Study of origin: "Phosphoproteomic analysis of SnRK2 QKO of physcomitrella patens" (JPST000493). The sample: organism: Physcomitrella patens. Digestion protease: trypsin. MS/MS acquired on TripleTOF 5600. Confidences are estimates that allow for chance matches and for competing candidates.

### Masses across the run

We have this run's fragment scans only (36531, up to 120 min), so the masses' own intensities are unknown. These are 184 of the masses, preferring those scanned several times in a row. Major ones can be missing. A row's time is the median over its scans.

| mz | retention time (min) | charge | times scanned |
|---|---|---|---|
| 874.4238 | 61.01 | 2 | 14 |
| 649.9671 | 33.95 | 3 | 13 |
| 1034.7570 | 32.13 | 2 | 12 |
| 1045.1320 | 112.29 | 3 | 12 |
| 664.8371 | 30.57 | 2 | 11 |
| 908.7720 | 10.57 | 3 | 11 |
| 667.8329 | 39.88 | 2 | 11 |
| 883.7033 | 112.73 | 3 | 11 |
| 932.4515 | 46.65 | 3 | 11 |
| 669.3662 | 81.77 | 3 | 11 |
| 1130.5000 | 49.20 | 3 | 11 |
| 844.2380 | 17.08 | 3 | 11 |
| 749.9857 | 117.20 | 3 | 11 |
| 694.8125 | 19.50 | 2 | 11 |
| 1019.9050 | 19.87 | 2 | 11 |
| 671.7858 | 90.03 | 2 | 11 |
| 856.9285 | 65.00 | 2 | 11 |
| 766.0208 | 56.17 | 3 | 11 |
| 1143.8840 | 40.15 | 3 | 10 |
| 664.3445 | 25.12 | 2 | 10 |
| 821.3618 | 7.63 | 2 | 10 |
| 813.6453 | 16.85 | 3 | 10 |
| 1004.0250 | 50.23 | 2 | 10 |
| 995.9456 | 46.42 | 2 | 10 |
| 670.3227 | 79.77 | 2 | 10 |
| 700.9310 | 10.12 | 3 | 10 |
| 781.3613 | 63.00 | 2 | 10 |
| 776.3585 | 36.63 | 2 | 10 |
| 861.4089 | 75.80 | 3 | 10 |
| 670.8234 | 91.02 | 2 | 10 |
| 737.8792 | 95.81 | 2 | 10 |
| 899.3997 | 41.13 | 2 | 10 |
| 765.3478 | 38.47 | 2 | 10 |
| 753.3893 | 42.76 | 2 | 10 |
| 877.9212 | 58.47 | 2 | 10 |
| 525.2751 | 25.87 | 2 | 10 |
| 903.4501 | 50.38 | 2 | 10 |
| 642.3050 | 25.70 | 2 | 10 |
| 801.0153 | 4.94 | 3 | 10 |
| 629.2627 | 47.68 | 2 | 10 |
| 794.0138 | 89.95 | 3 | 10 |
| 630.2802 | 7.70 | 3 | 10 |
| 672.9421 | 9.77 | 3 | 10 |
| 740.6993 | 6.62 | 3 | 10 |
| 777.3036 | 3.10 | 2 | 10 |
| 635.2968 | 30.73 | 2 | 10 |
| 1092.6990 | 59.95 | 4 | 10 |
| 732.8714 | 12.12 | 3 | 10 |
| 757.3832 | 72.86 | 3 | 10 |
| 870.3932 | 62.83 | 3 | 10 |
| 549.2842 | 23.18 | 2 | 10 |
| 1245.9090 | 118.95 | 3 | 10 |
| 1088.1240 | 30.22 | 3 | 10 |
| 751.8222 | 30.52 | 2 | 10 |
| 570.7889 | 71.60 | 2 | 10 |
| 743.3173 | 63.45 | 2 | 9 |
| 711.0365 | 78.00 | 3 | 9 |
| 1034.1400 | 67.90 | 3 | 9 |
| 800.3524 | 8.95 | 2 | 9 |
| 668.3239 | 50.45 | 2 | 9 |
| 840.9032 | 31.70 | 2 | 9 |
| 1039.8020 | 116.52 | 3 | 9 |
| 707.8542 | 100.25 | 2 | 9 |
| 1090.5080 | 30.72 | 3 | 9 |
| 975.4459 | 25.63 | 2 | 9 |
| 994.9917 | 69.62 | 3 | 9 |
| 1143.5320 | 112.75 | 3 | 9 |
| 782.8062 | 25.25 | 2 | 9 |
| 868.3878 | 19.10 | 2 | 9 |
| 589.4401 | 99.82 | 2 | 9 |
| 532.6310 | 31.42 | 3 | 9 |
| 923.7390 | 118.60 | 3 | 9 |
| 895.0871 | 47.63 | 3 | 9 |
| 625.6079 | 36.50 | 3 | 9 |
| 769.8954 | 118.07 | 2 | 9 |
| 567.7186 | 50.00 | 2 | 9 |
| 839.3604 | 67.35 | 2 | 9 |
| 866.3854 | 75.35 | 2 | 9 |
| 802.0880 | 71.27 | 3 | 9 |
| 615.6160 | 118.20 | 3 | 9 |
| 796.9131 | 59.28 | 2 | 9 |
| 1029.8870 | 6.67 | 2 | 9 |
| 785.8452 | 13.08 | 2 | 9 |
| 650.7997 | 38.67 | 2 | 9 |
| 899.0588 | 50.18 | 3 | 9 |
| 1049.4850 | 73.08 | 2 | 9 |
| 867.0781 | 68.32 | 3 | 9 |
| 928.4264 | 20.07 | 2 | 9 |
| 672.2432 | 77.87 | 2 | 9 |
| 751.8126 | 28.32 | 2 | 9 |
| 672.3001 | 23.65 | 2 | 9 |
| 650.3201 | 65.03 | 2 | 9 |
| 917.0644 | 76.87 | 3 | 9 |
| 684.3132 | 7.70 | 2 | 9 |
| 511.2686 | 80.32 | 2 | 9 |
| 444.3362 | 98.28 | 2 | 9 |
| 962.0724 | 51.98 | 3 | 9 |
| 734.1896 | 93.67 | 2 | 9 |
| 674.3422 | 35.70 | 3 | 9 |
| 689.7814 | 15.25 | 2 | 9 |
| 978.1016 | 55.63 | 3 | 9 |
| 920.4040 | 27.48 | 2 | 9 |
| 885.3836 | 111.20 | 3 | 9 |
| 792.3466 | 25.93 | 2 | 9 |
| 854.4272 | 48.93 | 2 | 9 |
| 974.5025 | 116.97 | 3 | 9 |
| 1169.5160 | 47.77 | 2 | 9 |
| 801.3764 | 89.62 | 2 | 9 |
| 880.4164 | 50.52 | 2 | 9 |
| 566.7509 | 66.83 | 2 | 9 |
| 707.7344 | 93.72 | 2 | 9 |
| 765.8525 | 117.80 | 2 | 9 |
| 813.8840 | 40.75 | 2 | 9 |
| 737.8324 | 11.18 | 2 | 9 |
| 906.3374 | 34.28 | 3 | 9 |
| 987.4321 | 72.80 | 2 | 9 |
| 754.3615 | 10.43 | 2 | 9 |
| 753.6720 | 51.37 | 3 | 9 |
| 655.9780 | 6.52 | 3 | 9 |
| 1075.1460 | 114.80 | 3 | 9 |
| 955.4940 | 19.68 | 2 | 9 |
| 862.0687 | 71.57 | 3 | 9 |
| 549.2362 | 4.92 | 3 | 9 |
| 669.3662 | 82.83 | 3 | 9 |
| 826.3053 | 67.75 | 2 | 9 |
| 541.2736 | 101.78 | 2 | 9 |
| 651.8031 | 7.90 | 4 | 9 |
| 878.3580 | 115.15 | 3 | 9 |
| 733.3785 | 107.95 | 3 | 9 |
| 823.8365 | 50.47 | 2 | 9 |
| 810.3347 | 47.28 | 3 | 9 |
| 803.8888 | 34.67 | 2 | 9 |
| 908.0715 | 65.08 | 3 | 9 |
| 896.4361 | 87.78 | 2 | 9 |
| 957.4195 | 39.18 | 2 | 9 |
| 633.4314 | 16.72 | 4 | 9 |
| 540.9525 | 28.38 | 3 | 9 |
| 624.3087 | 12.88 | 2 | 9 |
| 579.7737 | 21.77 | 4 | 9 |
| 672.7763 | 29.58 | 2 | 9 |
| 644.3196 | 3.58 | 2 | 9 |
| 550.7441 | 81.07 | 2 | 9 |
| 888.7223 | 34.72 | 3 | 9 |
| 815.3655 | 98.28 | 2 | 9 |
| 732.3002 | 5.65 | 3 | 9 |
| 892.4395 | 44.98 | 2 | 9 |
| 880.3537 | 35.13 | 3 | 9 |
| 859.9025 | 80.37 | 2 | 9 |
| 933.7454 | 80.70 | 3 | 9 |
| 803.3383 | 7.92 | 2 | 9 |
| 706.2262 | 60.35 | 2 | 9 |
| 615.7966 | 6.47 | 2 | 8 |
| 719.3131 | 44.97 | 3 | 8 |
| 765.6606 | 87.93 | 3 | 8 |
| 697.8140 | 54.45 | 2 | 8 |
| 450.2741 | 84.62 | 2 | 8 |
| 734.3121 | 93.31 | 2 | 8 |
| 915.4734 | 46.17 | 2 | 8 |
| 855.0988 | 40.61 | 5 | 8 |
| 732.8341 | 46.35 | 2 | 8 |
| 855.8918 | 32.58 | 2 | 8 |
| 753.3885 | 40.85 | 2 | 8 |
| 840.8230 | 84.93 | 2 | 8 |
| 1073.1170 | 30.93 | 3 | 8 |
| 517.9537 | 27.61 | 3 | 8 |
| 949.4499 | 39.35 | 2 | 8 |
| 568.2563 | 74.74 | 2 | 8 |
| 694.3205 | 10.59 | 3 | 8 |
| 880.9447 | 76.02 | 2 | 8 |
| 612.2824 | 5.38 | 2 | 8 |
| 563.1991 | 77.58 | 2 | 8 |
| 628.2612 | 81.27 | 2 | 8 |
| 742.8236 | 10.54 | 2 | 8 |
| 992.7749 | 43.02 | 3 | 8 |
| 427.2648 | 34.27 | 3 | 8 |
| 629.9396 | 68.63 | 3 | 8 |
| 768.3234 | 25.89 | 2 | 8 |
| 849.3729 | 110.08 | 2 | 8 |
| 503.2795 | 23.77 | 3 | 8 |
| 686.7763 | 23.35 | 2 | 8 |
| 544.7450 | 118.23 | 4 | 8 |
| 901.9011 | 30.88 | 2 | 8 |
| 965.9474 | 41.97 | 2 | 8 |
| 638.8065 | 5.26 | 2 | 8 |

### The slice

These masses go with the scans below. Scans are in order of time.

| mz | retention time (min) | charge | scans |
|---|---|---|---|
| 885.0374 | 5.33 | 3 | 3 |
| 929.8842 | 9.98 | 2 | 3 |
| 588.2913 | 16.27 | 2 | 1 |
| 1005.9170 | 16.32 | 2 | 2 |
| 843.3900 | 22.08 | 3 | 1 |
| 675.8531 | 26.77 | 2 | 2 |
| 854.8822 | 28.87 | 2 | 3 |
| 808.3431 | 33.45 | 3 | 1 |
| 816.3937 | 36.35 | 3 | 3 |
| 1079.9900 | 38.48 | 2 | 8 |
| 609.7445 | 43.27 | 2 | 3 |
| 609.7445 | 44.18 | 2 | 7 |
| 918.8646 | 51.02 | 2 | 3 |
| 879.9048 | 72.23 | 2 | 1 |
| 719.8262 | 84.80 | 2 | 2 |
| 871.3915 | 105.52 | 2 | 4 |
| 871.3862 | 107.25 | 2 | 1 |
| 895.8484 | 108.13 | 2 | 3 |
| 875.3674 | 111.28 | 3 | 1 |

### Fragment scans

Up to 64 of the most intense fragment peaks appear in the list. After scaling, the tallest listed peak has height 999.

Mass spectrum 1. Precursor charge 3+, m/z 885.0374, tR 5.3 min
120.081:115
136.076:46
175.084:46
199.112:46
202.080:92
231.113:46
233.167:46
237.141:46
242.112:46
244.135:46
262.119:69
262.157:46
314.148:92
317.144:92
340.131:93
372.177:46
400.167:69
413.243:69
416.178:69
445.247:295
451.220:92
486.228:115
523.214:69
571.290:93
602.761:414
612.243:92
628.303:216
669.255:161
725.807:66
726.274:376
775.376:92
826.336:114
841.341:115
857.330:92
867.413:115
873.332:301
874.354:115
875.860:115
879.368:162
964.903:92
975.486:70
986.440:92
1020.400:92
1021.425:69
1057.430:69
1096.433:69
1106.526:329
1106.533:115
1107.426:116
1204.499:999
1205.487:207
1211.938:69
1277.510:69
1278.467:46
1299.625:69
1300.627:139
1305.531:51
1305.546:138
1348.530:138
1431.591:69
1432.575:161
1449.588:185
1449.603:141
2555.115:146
Rank 1: NSSSFFGNSSFDATPSFFGGS(ph)PGGSK
Confidence in the match: strong
Lower-ranked matches: -
Fragment matches:
120.081  imm F
202.080  b2
262.119  internal FGG
445.247  y5
523.214  b5
571.290  y7-H3PO4
602.761  y12^2
612.243  y6
628.303  y8-H3PO4
669.255  y7
726.274  y8
775.376  y9-H3PO4
841.341  b8
879.368  prec-NH3^3
1020.400  y10
1057.430  y21-NH3^2
1106.526  y12-H3PO4
1204.499  y12
1277.510  b12
1305.546  y13
1348.530  b13
1431.591  b14-H2O
1432.575  b14-NH3
1449.588  b14

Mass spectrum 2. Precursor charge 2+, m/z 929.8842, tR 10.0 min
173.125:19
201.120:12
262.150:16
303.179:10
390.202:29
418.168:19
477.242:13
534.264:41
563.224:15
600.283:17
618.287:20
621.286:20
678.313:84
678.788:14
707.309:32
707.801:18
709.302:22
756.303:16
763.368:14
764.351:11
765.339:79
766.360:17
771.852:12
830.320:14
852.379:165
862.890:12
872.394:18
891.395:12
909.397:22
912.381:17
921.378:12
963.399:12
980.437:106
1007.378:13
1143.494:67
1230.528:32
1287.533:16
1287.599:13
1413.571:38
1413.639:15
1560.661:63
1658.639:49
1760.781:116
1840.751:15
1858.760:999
Rank 1: SIFGS(ph)GSYQSSGSGSGASR
Confidence in the match: very strong
Lower-ranked matches: -
Fragment matches:
173.125  a2
201.120  b2
262.150  y2
390.202  y4
477.242  y5
534.264  y6
618.287  b7-H3PO4
621.286  y7
678.313  y8
678.788  y15-H3PO4^2
707.309  y16-H3PO4^2
756.303  y16^2
765.339  y9
852.379  y10
909.397  b9-H3PO4
921.378  prec-NH3^2
963.399  y11-NH3
980.437  y11
1007.378  b9
1143.494  y12
1230.528  y13
1287.533  y14
1413.571  y16-H3PO4
1560.661  y17-H3PO4
1658.639  y17
1858.760  prec

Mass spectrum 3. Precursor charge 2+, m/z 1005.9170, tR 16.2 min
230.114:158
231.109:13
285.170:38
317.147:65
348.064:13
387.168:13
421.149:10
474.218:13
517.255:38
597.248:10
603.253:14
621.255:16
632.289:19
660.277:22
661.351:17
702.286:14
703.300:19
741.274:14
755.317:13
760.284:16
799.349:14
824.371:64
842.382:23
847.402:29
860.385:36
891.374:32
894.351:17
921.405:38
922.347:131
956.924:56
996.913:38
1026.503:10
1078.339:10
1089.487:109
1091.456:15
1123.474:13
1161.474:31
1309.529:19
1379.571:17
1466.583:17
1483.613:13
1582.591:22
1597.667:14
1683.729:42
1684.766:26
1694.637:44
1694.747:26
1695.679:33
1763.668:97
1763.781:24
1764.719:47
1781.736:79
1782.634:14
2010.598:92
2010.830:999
Rank 1: RQS(ph)YSGYPAAM(ox)ASDLSPN
Confidence in the match: strong
Lower-ranked matches: RQSYS(ph)GYPAAM(ox)ASDLSPN, very weak
The doubt is over which residue is modified.
Fragment matches, taking the likeliest candidate:
230.114  y2
285.170  b2
317.147  y3
517.255  b4-H3PO4
632.289  y6
741.274  b6-H2O
824.371  b7-H3PO4
842.382  b16-H3PO4^2
891.374  b16^2
894.351  a7
921.405  y9
922.347  b7
956.924  prec-H3PO4^2
996.913  prec-H2O^2
1089.487  y11
1161.474  b10
1379.571  b12
1466.583  b13
1483.613  b14-H3PO4
1683.729  b16-H3PO4
1764.719  b16-NH3
1781.736  b16
2010.830  prec

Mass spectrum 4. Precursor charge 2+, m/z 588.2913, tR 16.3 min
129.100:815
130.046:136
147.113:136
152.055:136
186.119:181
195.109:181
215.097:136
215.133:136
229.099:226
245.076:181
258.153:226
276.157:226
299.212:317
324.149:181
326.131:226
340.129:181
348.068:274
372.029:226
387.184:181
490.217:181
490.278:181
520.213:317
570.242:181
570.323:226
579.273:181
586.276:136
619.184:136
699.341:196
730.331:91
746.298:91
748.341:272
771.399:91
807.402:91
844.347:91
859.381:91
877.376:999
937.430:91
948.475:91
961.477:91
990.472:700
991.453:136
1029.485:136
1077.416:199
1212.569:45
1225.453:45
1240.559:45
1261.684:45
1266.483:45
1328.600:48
Rank 1: GKIEEVDEEK
Confidence in the match: very strong
Lower-ranked matches: -
Fragment matches:
147.113  y1
276.157  y2
299.212  b3
387.184  y3-H2O
730.331  y6-H2O
748.341  y6
771.399  b7
859.381  y7-H2O
877.376  y7
990.472  y8
1029.485  b9

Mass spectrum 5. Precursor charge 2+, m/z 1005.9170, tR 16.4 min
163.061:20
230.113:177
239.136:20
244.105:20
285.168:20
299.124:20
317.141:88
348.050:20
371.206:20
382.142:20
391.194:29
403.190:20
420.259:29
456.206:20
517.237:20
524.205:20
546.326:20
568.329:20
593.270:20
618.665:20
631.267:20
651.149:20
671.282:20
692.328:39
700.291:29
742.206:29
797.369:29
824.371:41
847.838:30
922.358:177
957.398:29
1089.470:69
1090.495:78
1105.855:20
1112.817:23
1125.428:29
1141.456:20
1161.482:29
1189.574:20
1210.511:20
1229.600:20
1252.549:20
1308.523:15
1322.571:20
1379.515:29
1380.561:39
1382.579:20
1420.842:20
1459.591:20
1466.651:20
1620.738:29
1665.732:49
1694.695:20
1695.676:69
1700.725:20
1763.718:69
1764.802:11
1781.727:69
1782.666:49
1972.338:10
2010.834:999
Rank 1: RQS(ph)YSGYPAAM(ox)ASDLSPN
Confidence in the match: very weak
Lower-ranked matches: RQSYS(ph)GYPAAM(ox)ASDLSPN, very weak; RQSY(ph)SGYPAAM(ox)ASDLSPN, very weak
The doubt is over which residue is modified.
Fragment matches, taking the likeliest candidate:
230.113  y2
285.168  b2
317.141  y3
824.371  b7-H3PO4
847.838  b15^2
922.358  b7
1089.470  y11
1161.482  b10
1210.511  b11-H3PO4
1252.549  y12
1308.523  b11
1694.695  b15
1763.718  b16-H2O
1781.727  b16
2010.834  prec

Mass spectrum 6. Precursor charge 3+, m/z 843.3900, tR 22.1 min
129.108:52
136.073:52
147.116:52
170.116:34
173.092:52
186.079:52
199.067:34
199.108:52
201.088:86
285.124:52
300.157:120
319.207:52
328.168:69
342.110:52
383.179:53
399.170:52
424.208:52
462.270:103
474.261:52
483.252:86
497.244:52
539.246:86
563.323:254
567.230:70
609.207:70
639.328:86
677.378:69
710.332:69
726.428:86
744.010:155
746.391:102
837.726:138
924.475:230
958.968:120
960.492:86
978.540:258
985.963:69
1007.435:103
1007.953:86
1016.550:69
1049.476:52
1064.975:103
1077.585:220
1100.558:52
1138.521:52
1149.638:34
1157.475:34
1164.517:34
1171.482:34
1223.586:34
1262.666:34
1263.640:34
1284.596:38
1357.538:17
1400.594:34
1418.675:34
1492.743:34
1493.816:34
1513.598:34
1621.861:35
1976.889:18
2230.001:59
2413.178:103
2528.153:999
Rank 1: EAVTNS(ph)PEEGTANAVEASKPFTAK
Confidence in the match: moderate
Lower-ranked matches: EAVT(ph)NSPEEGTANAVEASKPFTAK, very weak
The doubt is over which residue is modified.
Fragment matches, taking the likeliest candidate:
147.116  y1
173.092  a2
201.088  b2
300.157  b3
497.244  b5-H2O
563.323  y5
746.391  y15^2
837.726  prec-NH3^3
978.540  y9
1077.585  y10
1262.666  y12

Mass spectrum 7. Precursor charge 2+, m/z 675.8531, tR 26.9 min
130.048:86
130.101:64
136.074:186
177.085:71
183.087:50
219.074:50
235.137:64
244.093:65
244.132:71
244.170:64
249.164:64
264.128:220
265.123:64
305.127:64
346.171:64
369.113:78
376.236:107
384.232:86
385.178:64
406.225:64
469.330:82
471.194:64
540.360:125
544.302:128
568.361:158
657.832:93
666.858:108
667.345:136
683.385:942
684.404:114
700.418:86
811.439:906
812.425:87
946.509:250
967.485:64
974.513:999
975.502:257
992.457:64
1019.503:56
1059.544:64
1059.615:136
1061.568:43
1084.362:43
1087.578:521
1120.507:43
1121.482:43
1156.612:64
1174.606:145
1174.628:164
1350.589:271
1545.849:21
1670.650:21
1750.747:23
Rank 1: RVQLADQYLSSA
Confidence in the match: very strong
Lower-ranked matches: -
Fragment matches:
136.074  imm Y
177.085  y2
244.093  internal DQ
384.232  b3
406.225  b7^2
540.360  a5
544.302  b9^2
568.361  b5
666.858  prec-H2O^2
667.345  prec-NH3^2
683.385  b6
811.439  b7
946.509  a8
967.485  y9
974.513  b8
1087.578  b9
1156.612  b10-H2O
1174.628  b10

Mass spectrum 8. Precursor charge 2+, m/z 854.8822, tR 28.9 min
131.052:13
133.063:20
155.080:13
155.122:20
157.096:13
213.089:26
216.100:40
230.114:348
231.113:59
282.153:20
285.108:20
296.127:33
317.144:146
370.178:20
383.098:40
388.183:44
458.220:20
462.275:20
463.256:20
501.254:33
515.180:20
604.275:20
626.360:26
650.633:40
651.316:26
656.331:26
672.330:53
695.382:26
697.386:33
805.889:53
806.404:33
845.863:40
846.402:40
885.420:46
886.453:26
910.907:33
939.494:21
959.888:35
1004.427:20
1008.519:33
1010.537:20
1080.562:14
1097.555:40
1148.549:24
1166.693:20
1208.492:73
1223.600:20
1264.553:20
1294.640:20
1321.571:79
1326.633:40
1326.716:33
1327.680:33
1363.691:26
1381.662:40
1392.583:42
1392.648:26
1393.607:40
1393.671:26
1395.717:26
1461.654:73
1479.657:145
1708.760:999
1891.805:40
Rank 1: SQS(ph)PESKPTWLASPN
Confidence in the match: strong
Lower-ranked matches: -
Fragment matches:
133.063  y1
213.089  y2-NH3
216.100  b2
230.114  y2
317.144  y3
370.178  y4-H2O
383.098  b3
388.183  y4
805.889  prec-H3PO4^2
845.863  prec-H2O^2
1004.427  b9-H2O
1208.492  b10
1223.600  b11-H3PO4
1294.640  b12-H3PO4
1321.571  b11
1381.662  b13-H3PO4
1395.717  y13-H3PO4
1461.654  b13-H2O
1479.657  b13
1708.760  prec

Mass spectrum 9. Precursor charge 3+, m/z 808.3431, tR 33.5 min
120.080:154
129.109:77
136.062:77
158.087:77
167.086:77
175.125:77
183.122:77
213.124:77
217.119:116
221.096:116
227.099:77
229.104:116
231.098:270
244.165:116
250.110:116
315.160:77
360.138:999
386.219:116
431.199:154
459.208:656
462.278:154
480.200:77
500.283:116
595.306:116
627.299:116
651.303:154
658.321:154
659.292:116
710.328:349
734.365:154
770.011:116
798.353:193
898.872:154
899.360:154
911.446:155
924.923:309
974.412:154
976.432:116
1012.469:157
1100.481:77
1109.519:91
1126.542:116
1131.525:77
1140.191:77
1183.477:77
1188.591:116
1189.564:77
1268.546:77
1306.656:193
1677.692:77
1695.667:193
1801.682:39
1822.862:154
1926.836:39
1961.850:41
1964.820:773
Rank 1: TEEVPATGTS(ph)PM(ox)NTIM(ox)ENFNK
Confidence in the match: strong
Lower-ranked matches: TEEVPATGT(ph)SPM(ox)NTIM(ox)ENFNK, very weak; TEEVPAT(ph)GTSPM(ox)NTIM(ox)ENFNK, very weak
The doubt is over which residue is modified.
Fragment matches, taking the likeliest candidate:
120.080  imm F
231.098  b2
360.138  b3
459.208  b4
627.299  b6
651.303  y5
710.328  b7-H2O
798.353  y6
898.872  y15^2
911.446  y7
974.412  y17-NH3^2
1012.469  y8
1126.542  y9
1677.692  y14-H2O
1695.667  y14
1964.820  y17

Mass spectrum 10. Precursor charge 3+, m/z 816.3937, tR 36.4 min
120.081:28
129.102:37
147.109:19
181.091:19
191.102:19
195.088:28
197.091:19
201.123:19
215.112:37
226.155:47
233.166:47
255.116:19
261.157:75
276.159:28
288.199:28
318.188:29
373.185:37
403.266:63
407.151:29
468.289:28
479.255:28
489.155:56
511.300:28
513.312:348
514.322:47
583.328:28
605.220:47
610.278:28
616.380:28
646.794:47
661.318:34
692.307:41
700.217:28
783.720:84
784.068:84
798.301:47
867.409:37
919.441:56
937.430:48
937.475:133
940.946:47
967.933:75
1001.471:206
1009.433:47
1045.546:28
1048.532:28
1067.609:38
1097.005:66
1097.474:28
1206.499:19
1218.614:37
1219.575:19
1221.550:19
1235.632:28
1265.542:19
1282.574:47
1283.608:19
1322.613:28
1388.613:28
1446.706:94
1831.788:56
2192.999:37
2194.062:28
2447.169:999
Rank 1: IFGLGKPEPKS(ph)PDPEM(ox)DPQLR
Confidence in the match: strong
Lower-ranked matches: -
Fragment matches:
120.081  imm F
233.166  a2
261.157  b2
288.199  y2
513.312  y4
616.380  b6
783.720  prec-H3PO4^3
867.409  y15-H3PO4^2
937.475  y8-CH4SO
967.933  b17^2
1001.471  y8
1067.609  b10
1282.574  y11-H3PO4
1446.706  b13
1831.788  y15
2447.169  prec

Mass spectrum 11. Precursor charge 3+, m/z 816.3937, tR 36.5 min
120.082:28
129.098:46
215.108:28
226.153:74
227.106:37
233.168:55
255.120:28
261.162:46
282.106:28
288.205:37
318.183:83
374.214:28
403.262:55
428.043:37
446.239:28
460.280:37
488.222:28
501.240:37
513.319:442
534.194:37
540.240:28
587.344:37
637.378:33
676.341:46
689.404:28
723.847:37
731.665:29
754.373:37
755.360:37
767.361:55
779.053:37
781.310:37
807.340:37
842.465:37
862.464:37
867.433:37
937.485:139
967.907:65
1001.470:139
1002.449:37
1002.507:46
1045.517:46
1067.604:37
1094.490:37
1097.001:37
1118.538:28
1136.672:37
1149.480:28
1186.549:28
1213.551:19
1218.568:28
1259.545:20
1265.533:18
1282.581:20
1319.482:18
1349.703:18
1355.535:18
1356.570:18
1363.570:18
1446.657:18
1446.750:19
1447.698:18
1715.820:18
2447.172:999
Same precursor as scan 10 and at about the same time. The peaks in common include that scan's b2, b10, y2, y4 and y8.
Rank 1: IFGLGKPEPKS(ph)PDPEM(ox)DPQLR
Confidence in the match: strong
Lower-ranked matches: -
Fragment matches:
120.082  imm F
233.168  a2
261.162  b2
288.205  y2
318.183  b3
501.240  y8^2
513.319  y4
723.847  b13^2
754.373  y13-H3PO4^2
842.465  b8
1001.470  y8
1067.604  b10
1118.538  y20-H3PO4^2
1213.551  y10
1282.581  y11-H3PO4
2447.172  prec

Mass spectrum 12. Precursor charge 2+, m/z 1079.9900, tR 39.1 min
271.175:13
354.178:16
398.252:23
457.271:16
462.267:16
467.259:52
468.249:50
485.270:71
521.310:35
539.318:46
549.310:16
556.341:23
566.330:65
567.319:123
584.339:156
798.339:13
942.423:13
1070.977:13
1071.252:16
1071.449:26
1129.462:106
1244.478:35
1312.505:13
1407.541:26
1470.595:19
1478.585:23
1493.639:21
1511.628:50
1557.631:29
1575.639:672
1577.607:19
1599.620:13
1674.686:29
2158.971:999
Rank 1: SVANLVPAYDPSM(ox)ENGPHGTS
Confidence in the match: strong
Lower-ranked matches: -
Fragment matches:
354.178  b4-H2O
467.259  b5-H2O
468.249  b5-NH3
485.270  b5
556.341  a6
566.330  b6-H2O
567.319  b6-NH3
584.339  b6
798.339  y8
942.423  y18-H2O^2
1070.977  prec-H2O^2
1129.462  y11
1244.478  y12
1407.541  y13
1478.585  y14
1511.628  y15-CH4SO
1557.631  y15-H2O
1575.639  y15
1674.686  y16
2158.971  prec

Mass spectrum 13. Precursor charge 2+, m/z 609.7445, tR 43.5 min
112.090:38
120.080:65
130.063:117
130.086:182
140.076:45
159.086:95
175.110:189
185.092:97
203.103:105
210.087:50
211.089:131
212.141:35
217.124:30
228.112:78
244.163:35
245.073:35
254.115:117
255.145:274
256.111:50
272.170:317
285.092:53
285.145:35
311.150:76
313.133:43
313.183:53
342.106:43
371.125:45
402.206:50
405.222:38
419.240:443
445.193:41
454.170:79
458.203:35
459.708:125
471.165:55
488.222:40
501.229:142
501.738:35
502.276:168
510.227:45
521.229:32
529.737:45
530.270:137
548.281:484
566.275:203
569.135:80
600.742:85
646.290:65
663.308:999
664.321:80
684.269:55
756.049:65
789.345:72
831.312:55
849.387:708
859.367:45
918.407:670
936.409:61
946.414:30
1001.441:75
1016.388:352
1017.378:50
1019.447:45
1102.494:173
Rank 1: TTS(ph)WDEFPR
Confidence in the match: very strong
Lower-ranked matches: -
Fragment matches:
120.080  imm F
175.110  a2
185.092  b2-H2O
203.103  b2
255.145  y2-NH3
272.170  y2
342.106  a3
402.206  y3-NH3
419.240  y3
458.203  b4-H3PO4
459.708  y7-H3PO4^2
510.227  y8-H3PO4^2
530.270  y4-H2O
548.281  y4
600.742  prec-H2O^2
646.290  y5-NH3
663.308  y5
849.387  y6
918.407  y7-H3PO4
1016.388  y7
1019.447  y8-H3PO4

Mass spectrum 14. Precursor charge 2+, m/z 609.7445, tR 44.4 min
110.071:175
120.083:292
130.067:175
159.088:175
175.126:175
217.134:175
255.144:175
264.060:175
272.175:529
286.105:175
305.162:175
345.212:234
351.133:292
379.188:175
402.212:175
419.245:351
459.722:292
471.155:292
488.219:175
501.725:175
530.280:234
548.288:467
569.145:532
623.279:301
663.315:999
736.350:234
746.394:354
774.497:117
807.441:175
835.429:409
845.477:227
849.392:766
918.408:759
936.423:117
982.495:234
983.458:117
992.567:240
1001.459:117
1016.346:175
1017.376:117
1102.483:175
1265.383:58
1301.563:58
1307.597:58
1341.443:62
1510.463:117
Rank 1: T(ph)TSWDEFPR
Confidence in the match: weak
Lower-ranked matches: TTS(ph)WDEFPR, very weak; TT(ph)SWDEFPR, very weak
The doubt is over which residue is modified.
Fragment matches, taking the likeliest candidate:
120.083  imm F
255.144  y2-NH3
272.175  y2
402.212  y3-NH3
419.245  y3
530.280  y4-H2O
548.288  y4
663.315  y5
849.392  y6
918.408  y7-H2O
936.423  y7

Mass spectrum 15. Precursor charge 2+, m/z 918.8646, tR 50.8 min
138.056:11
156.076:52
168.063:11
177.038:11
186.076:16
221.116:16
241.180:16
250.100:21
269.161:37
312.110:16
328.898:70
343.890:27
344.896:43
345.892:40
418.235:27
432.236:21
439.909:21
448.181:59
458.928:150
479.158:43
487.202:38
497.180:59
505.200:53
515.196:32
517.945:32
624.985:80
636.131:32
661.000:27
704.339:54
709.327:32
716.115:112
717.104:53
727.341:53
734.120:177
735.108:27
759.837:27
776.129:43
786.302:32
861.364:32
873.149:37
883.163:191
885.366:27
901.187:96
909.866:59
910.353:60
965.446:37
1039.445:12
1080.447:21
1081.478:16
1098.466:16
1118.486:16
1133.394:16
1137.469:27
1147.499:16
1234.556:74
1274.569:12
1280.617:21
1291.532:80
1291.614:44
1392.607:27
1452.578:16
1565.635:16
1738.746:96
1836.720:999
Rank 1: YGS(ph)GTGPGDNFGSQYLH
Confidence in the match: weak
Lower-ranked matches: YGSGT(ph)GPGDNFGSQYLH, very weak
The doubt is over which residue is modified.
Fragment matches, taking the likeliest candidate:
156.076  y1
269.161  y2
448.181  b5-H3PO4
505.200  b6-H3PO4
704.339  y6
759.837  y15-H3PO4^2
909.866  prec-H2O^2
910.353  prec-NH3^2
965.446  y8
1133.394  b11
1234.556  y11
1392.607  y13
1836.720  prec

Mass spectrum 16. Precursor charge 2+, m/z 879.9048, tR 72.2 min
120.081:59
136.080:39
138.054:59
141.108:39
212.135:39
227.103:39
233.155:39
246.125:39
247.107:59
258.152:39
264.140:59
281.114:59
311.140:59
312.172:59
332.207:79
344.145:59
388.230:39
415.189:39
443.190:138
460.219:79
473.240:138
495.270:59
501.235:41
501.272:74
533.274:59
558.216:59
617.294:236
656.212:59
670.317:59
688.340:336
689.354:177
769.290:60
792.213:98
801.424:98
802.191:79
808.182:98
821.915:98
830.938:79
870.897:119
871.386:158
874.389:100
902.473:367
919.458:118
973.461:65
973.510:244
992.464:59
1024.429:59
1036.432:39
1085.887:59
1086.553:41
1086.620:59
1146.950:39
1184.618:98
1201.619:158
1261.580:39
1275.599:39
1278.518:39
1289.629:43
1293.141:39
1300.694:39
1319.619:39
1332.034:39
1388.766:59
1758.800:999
Rank 1: QYS(ph)VDLATIAGSGPSGR
Confidence in the match: strong
Lower-ranked matches: QY(ph)SVDLATIAGSGPSGR, very weak
The doubt is over which residue is modified.
Fragment matches, taking the likeliest candidate:
460.219  b4-H3PO4
688.340  y8
769.290  b6-NH3
801.424  y9
870.897  prec-H2O^2
871.386  prec-NH3^2
902.473  y10
973.510  y11
1201.619  y13
1300.694  y14

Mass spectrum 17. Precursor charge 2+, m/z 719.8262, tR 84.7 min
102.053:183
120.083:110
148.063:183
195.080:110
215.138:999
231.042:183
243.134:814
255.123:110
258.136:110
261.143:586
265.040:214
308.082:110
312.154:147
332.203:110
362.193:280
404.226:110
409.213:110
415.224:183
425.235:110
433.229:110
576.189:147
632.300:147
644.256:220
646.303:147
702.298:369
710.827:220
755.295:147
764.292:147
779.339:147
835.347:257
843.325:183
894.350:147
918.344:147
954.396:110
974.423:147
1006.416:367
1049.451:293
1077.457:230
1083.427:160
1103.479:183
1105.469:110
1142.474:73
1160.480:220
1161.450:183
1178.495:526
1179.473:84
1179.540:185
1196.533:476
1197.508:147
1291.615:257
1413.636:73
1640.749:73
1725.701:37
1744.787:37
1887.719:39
Rank 1: IEIEC(gsh)IATLE
Confidence in the match: strong
Lower-ranked matches: -
Fragment matches:
102.053  imm E
215.138  a2
243.134  b2
261.143  y2
362.193  y3
415.224  y4-H2O
433.229  y4
710.827  prec-H2O^2
764.292  internal IEC(gsh)I
954.396  y6
1006.416  b6
1077.457  b7
1083.427  y7
1160.480  b8-H2O
1178.495  b8
1196.533  y8
1291.615  b9

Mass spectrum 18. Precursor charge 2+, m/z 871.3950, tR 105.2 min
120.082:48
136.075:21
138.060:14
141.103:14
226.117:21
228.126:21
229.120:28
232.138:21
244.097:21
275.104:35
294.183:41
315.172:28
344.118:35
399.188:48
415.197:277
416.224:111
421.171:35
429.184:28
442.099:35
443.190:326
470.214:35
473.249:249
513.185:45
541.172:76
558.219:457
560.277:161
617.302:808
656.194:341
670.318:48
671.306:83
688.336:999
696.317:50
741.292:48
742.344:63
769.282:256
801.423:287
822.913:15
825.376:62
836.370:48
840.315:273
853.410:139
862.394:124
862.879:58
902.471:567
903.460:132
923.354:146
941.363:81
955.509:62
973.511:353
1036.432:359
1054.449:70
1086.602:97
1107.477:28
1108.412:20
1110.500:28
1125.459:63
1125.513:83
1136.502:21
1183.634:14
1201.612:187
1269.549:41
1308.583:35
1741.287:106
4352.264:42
Compared with scan 16, the neutral mass is about 17.02 Da lighter. Shared peaks include scan 16's y8, y9, y10, y11 and y13.
Rank 1: (pyro)-QYS(ph)VDLATIAGSGPSGR
Confidence in the match: very strong
Lower-ranked matches: -
Fragment matches:
136.075  imm Y
229.120  internal DL
232.138  y2
275.104  b2
344.118  b3-H3PO4
416.224  y4
442.099  b3
443.190  b4-H3PO4
473.249  y5
541.172  b4
558.219  b5-H3PO4
560.277  y6
617.302  y7
656.194  b5
670.318  y8-H2O
671.306  b6-H3PO4
688.336  y8
742.344  b7-H3PO4
769.282  b6
801.423  y9
840.315  b7
862.394  prec-H2O^2
862.879  prec-NH3^2
902.471  y10
923.354  b8-H2O
941.363  b8
955.509  y11-H2O
973.511  y11
1036.432  b9-H2O
1054.449  b9
1086.602  y12
1107.477  b10-H2O
1201.612  y13
1269.549  b12

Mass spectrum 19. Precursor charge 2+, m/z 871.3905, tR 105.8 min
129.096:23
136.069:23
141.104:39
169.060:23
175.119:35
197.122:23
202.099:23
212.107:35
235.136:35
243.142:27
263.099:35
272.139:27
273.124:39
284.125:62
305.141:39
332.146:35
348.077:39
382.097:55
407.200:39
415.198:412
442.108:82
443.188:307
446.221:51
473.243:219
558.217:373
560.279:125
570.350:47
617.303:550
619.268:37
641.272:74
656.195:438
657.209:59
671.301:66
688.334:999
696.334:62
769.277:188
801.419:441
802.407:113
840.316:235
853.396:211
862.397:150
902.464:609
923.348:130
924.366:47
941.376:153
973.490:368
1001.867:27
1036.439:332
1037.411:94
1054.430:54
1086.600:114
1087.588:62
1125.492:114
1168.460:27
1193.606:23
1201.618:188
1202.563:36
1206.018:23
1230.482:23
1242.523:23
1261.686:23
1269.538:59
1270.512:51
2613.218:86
Same precursor as scan 18. Recurring here: scan 18's y6, y7, y8, y9, y10, y11, y12 and y13.
Rank 1: (pyro)-QYS(ph)VDLATIAGSGPSGR
Confidence in the match: strong
Lower-ranked matches: -
Fragment matches:
175.119  y1
442.108  b3
443.188  b4-H3PO4
473.243  y5
558.217  b5-H3PO4
560.279  y6
617.303  y7
656.195  b5
671.301  b6-H3PO4
688.334  y8
769.277  b6
801.419  y9
840.316  b7
862.397  prec-H2O^2
902.464  y10
923.348  b8-H2O
941.376  b8
973.490  y11
1036.439  b9-H2O
1037.411  b9-NH3
1054.430  b9
1086.600  y12
1125.492  b10
1201.618  y13
1269.538  b12

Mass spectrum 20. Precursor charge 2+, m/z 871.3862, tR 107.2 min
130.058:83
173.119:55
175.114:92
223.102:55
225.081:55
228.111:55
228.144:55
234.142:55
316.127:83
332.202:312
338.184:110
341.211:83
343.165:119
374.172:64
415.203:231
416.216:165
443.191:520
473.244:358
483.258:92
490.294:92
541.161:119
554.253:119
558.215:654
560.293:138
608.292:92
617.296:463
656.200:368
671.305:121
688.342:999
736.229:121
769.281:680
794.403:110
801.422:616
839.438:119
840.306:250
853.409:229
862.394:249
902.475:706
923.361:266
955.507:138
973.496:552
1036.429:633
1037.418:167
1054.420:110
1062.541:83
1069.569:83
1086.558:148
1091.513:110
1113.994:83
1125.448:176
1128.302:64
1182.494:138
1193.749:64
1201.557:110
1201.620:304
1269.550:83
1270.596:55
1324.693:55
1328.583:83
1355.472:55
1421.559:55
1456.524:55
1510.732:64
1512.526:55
Same precursor as scan 19. The peaks in common include scan 19's b12, y5, y7, y8, y9, y10, y11 and y13.
Rank 1: (pyro)-QYS(ph)VDLATIAGSGPSGR
Confidence in the match: strong
Lower-ranked matches: -
Fragment matches:
443.191  b4-H3PO4
473.244  y5
541.161  b4
558.215  b5-H3PO4
617.296  y7
656.200  b5
671.305  b6-H3PO4
688.342  y8
769.281  b6
801.422  y9
840.306  b7
862.394  prec-H2O^2
902.475  y10
923.361  b8-H2O
955.507  y11-H2O
973.496  y11
1036.429  b9-H2O
1037.418  b9-NH3
1069.569  y12-NH3
1182.494  b11
1201.620  y13
1269.550  b12

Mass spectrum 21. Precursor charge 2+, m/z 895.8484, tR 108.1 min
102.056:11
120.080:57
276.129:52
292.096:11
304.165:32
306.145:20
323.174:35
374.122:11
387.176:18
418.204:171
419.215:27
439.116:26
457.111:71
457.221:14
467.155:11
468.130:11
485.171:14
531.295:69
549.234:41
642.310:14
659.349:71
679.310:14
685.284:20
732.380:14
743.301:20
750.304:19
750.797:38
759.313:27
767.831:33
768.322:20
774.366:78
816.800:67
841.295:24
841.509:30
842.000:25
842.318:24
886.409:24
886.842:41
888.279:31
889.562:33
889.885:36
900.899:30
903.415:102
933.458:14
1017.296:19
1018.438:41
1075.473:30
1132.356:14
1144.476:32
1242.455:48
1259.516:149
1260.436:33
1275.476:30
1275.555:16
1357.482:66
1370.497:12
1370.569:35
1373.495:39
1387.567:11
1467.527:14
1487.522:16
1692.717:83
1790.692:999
Rank 1: SAFQDS(ph)GDEDQINER
Confidence in the match: very strong
Lower-ranked matches: -
Fragment matches:
102.056  imm E
120.080  imm F
304.165  y2
306.145  b3
418.204  y3
531.295  y4
549.234  b5
642.310  y5-NH3
659.349  y5
767.831  y13-H3PO4^2
774.366  y6
816.800  y13^2
886.842  prec-H2O^2
888.279  b8
903.415  y7
1018.438  y8
1075.473  y9
1132.356  b10
1144.476  y10-H3PO4
1242.455  y10
1259.516  y11-H3PO4
1357.482  y11
1373.495  b12
1387.567  y12-H3PO4
1467.527  y12-H2O
1487.522  b13
1790.692  prec

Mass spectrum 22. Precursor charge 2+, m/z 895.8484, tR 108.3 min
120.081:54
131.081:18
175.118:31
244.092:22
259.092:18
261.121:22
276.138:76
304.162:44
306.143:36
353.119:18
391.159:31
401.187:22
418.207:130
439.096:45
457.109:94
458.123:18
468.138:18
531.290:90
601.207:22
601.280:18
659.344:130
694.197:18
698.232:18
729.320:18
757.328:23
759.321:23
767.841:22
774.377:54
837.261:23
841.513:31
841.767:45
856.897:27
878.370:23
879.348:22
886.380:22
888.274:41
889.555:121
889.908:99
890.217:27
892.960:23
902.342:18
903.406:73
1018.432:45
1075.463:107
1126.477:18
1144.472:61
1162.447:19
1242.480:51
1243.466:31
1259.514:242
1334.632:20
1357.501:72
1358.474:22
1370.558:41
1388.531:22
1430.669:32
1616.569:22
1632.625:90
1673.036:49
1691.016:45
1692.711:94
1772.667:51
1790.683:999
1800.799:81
Same precursor as scan 21 and at about the same time. The peaks in common include that scan's y4, y5, y6, y7, y8, y9, y10 and y11.
Rank 1: SAFQDS(ph)GDEDQINER
Confidence in the match: very strong
Lower-ranked matches: -
Fragment matches:
120.081  imm F
131.081  a2
175.118  y1
304.162  y2
306.143  b3
391.159  internal FQD
418.207  y3
531.290  y4
659.344  y5
698.232  b6-H2O
774.377  y6
886.380  y7-NH3
888.274  b8
903.406  y7
1018.432  y8
1075.463  y9
1144.472  y10-H3PO4
1162.447  b11-H3PO4
1242.480  y10
1259.514  y11-H3PO4
1357.501  y11
1616.569  b14
1632.625  y13
1790.683  prec

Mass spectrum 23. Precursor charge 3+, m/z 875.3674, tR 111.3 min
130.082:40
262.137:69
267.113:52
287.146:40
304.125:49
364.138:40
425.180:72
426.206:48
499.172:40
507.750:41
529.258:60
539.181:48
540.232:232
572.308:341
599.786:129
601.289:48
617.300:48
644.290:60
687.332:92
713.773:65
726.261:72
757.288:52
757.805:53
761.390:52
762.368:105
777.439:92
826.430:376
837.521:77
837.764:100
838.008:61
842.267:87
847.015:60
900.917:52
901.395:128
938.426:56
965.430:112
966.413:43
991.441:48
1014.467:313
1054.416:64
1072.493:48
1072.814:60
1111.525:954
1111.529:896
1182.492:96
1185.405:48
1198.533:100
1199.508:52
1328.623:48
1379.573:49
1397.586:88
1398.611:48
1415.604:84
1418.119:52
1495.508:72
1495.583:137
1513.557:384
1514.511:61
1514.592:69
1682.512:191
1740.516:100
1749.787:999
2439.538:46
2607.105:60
Rank 1: VIGGDSATS(ph)ADENESPPTEDPNVDK
Confidence in the match: weak
Lower-ranked matches: VIGGDSAT(ph)SADENESPPTEDPNVDK, very weak; VIGGDS(ph)ATSADENESPPTEDPNVDK, very weak
The doubt is over which residue is modified.
Fragment matches, taking the likeliest candidate:
262.137  y2
507.750  y9^2
529.258  b6
540.232  internal PPTED
572.308  y5
599.786  y11^2
687.332  y6
1014.467  y9
1054.416  b11
1111.525  y10
1199.508  b13-H3PO4
1415.604  b15-H3PO4
1495.583  b15-H2O
1513.557  b15

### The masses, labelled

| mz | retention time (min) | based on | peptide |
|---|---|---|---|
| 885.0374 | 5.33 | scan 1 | NSSSFFGNSSFDATPSFFGGS(ph)PGGSK |
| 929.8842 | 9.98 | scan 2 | SIFGS(ph)GSYQSSGSGSGASR |
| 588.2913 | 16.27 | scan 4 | GKIEEVDEEK |
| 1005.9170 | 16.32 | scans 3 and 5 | RQS(ph)YSGYPAAM(ox)ASDLSPN (site uncertain) |
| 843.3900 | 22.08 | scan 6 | EAVTNS(ph)PEEGTANAVEASKPFTAK (site uncertain) |
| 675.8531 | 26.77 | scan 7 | RVQLADQYLSSA |
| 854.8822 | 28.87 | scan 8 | SQS(ph)PESKPTWLASPN |
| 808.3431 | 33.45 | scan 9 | TEEVPATGTS(ph)PM(ox)NTIM(ox)ENFNK (site uncertain) |
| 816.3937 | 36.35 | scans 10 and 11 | IFGLGKPEPKS(ph)PDPEM(ox)DPQLR |
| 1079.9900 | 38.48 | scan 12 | SVANLVPAYDPSM(ox)ENGPHGTS |
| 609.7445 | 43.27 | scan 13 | TTS(ph)WDEFPR |
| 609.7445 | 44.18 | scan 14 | T(ph)TSWDEFPR (site uncertain) |
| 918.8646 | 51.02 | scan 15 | YGS(ph)GTGPGDNFGSQYLH (only a guess) |
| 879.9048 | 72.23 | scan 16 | QYS(ph)VDLATIAGSGPSGR (site uncertain) |
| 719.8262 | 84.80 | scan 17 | IEIEC(gsh)IATLE |
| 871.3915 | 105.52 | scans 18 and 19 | (pyro)-QYS(ph)VDLATIAGSGPSGR |
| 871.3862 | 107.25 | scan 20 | (pyro)-QYS(ph)VDLATIAGSGPSGR |
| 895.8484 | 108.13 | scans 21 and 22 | SAFQDS(ph)GDEDQINER |
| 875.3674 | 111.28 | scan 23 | VIGGDSATS(ph)ADENESPPTEDPNVDK (site uncertain) |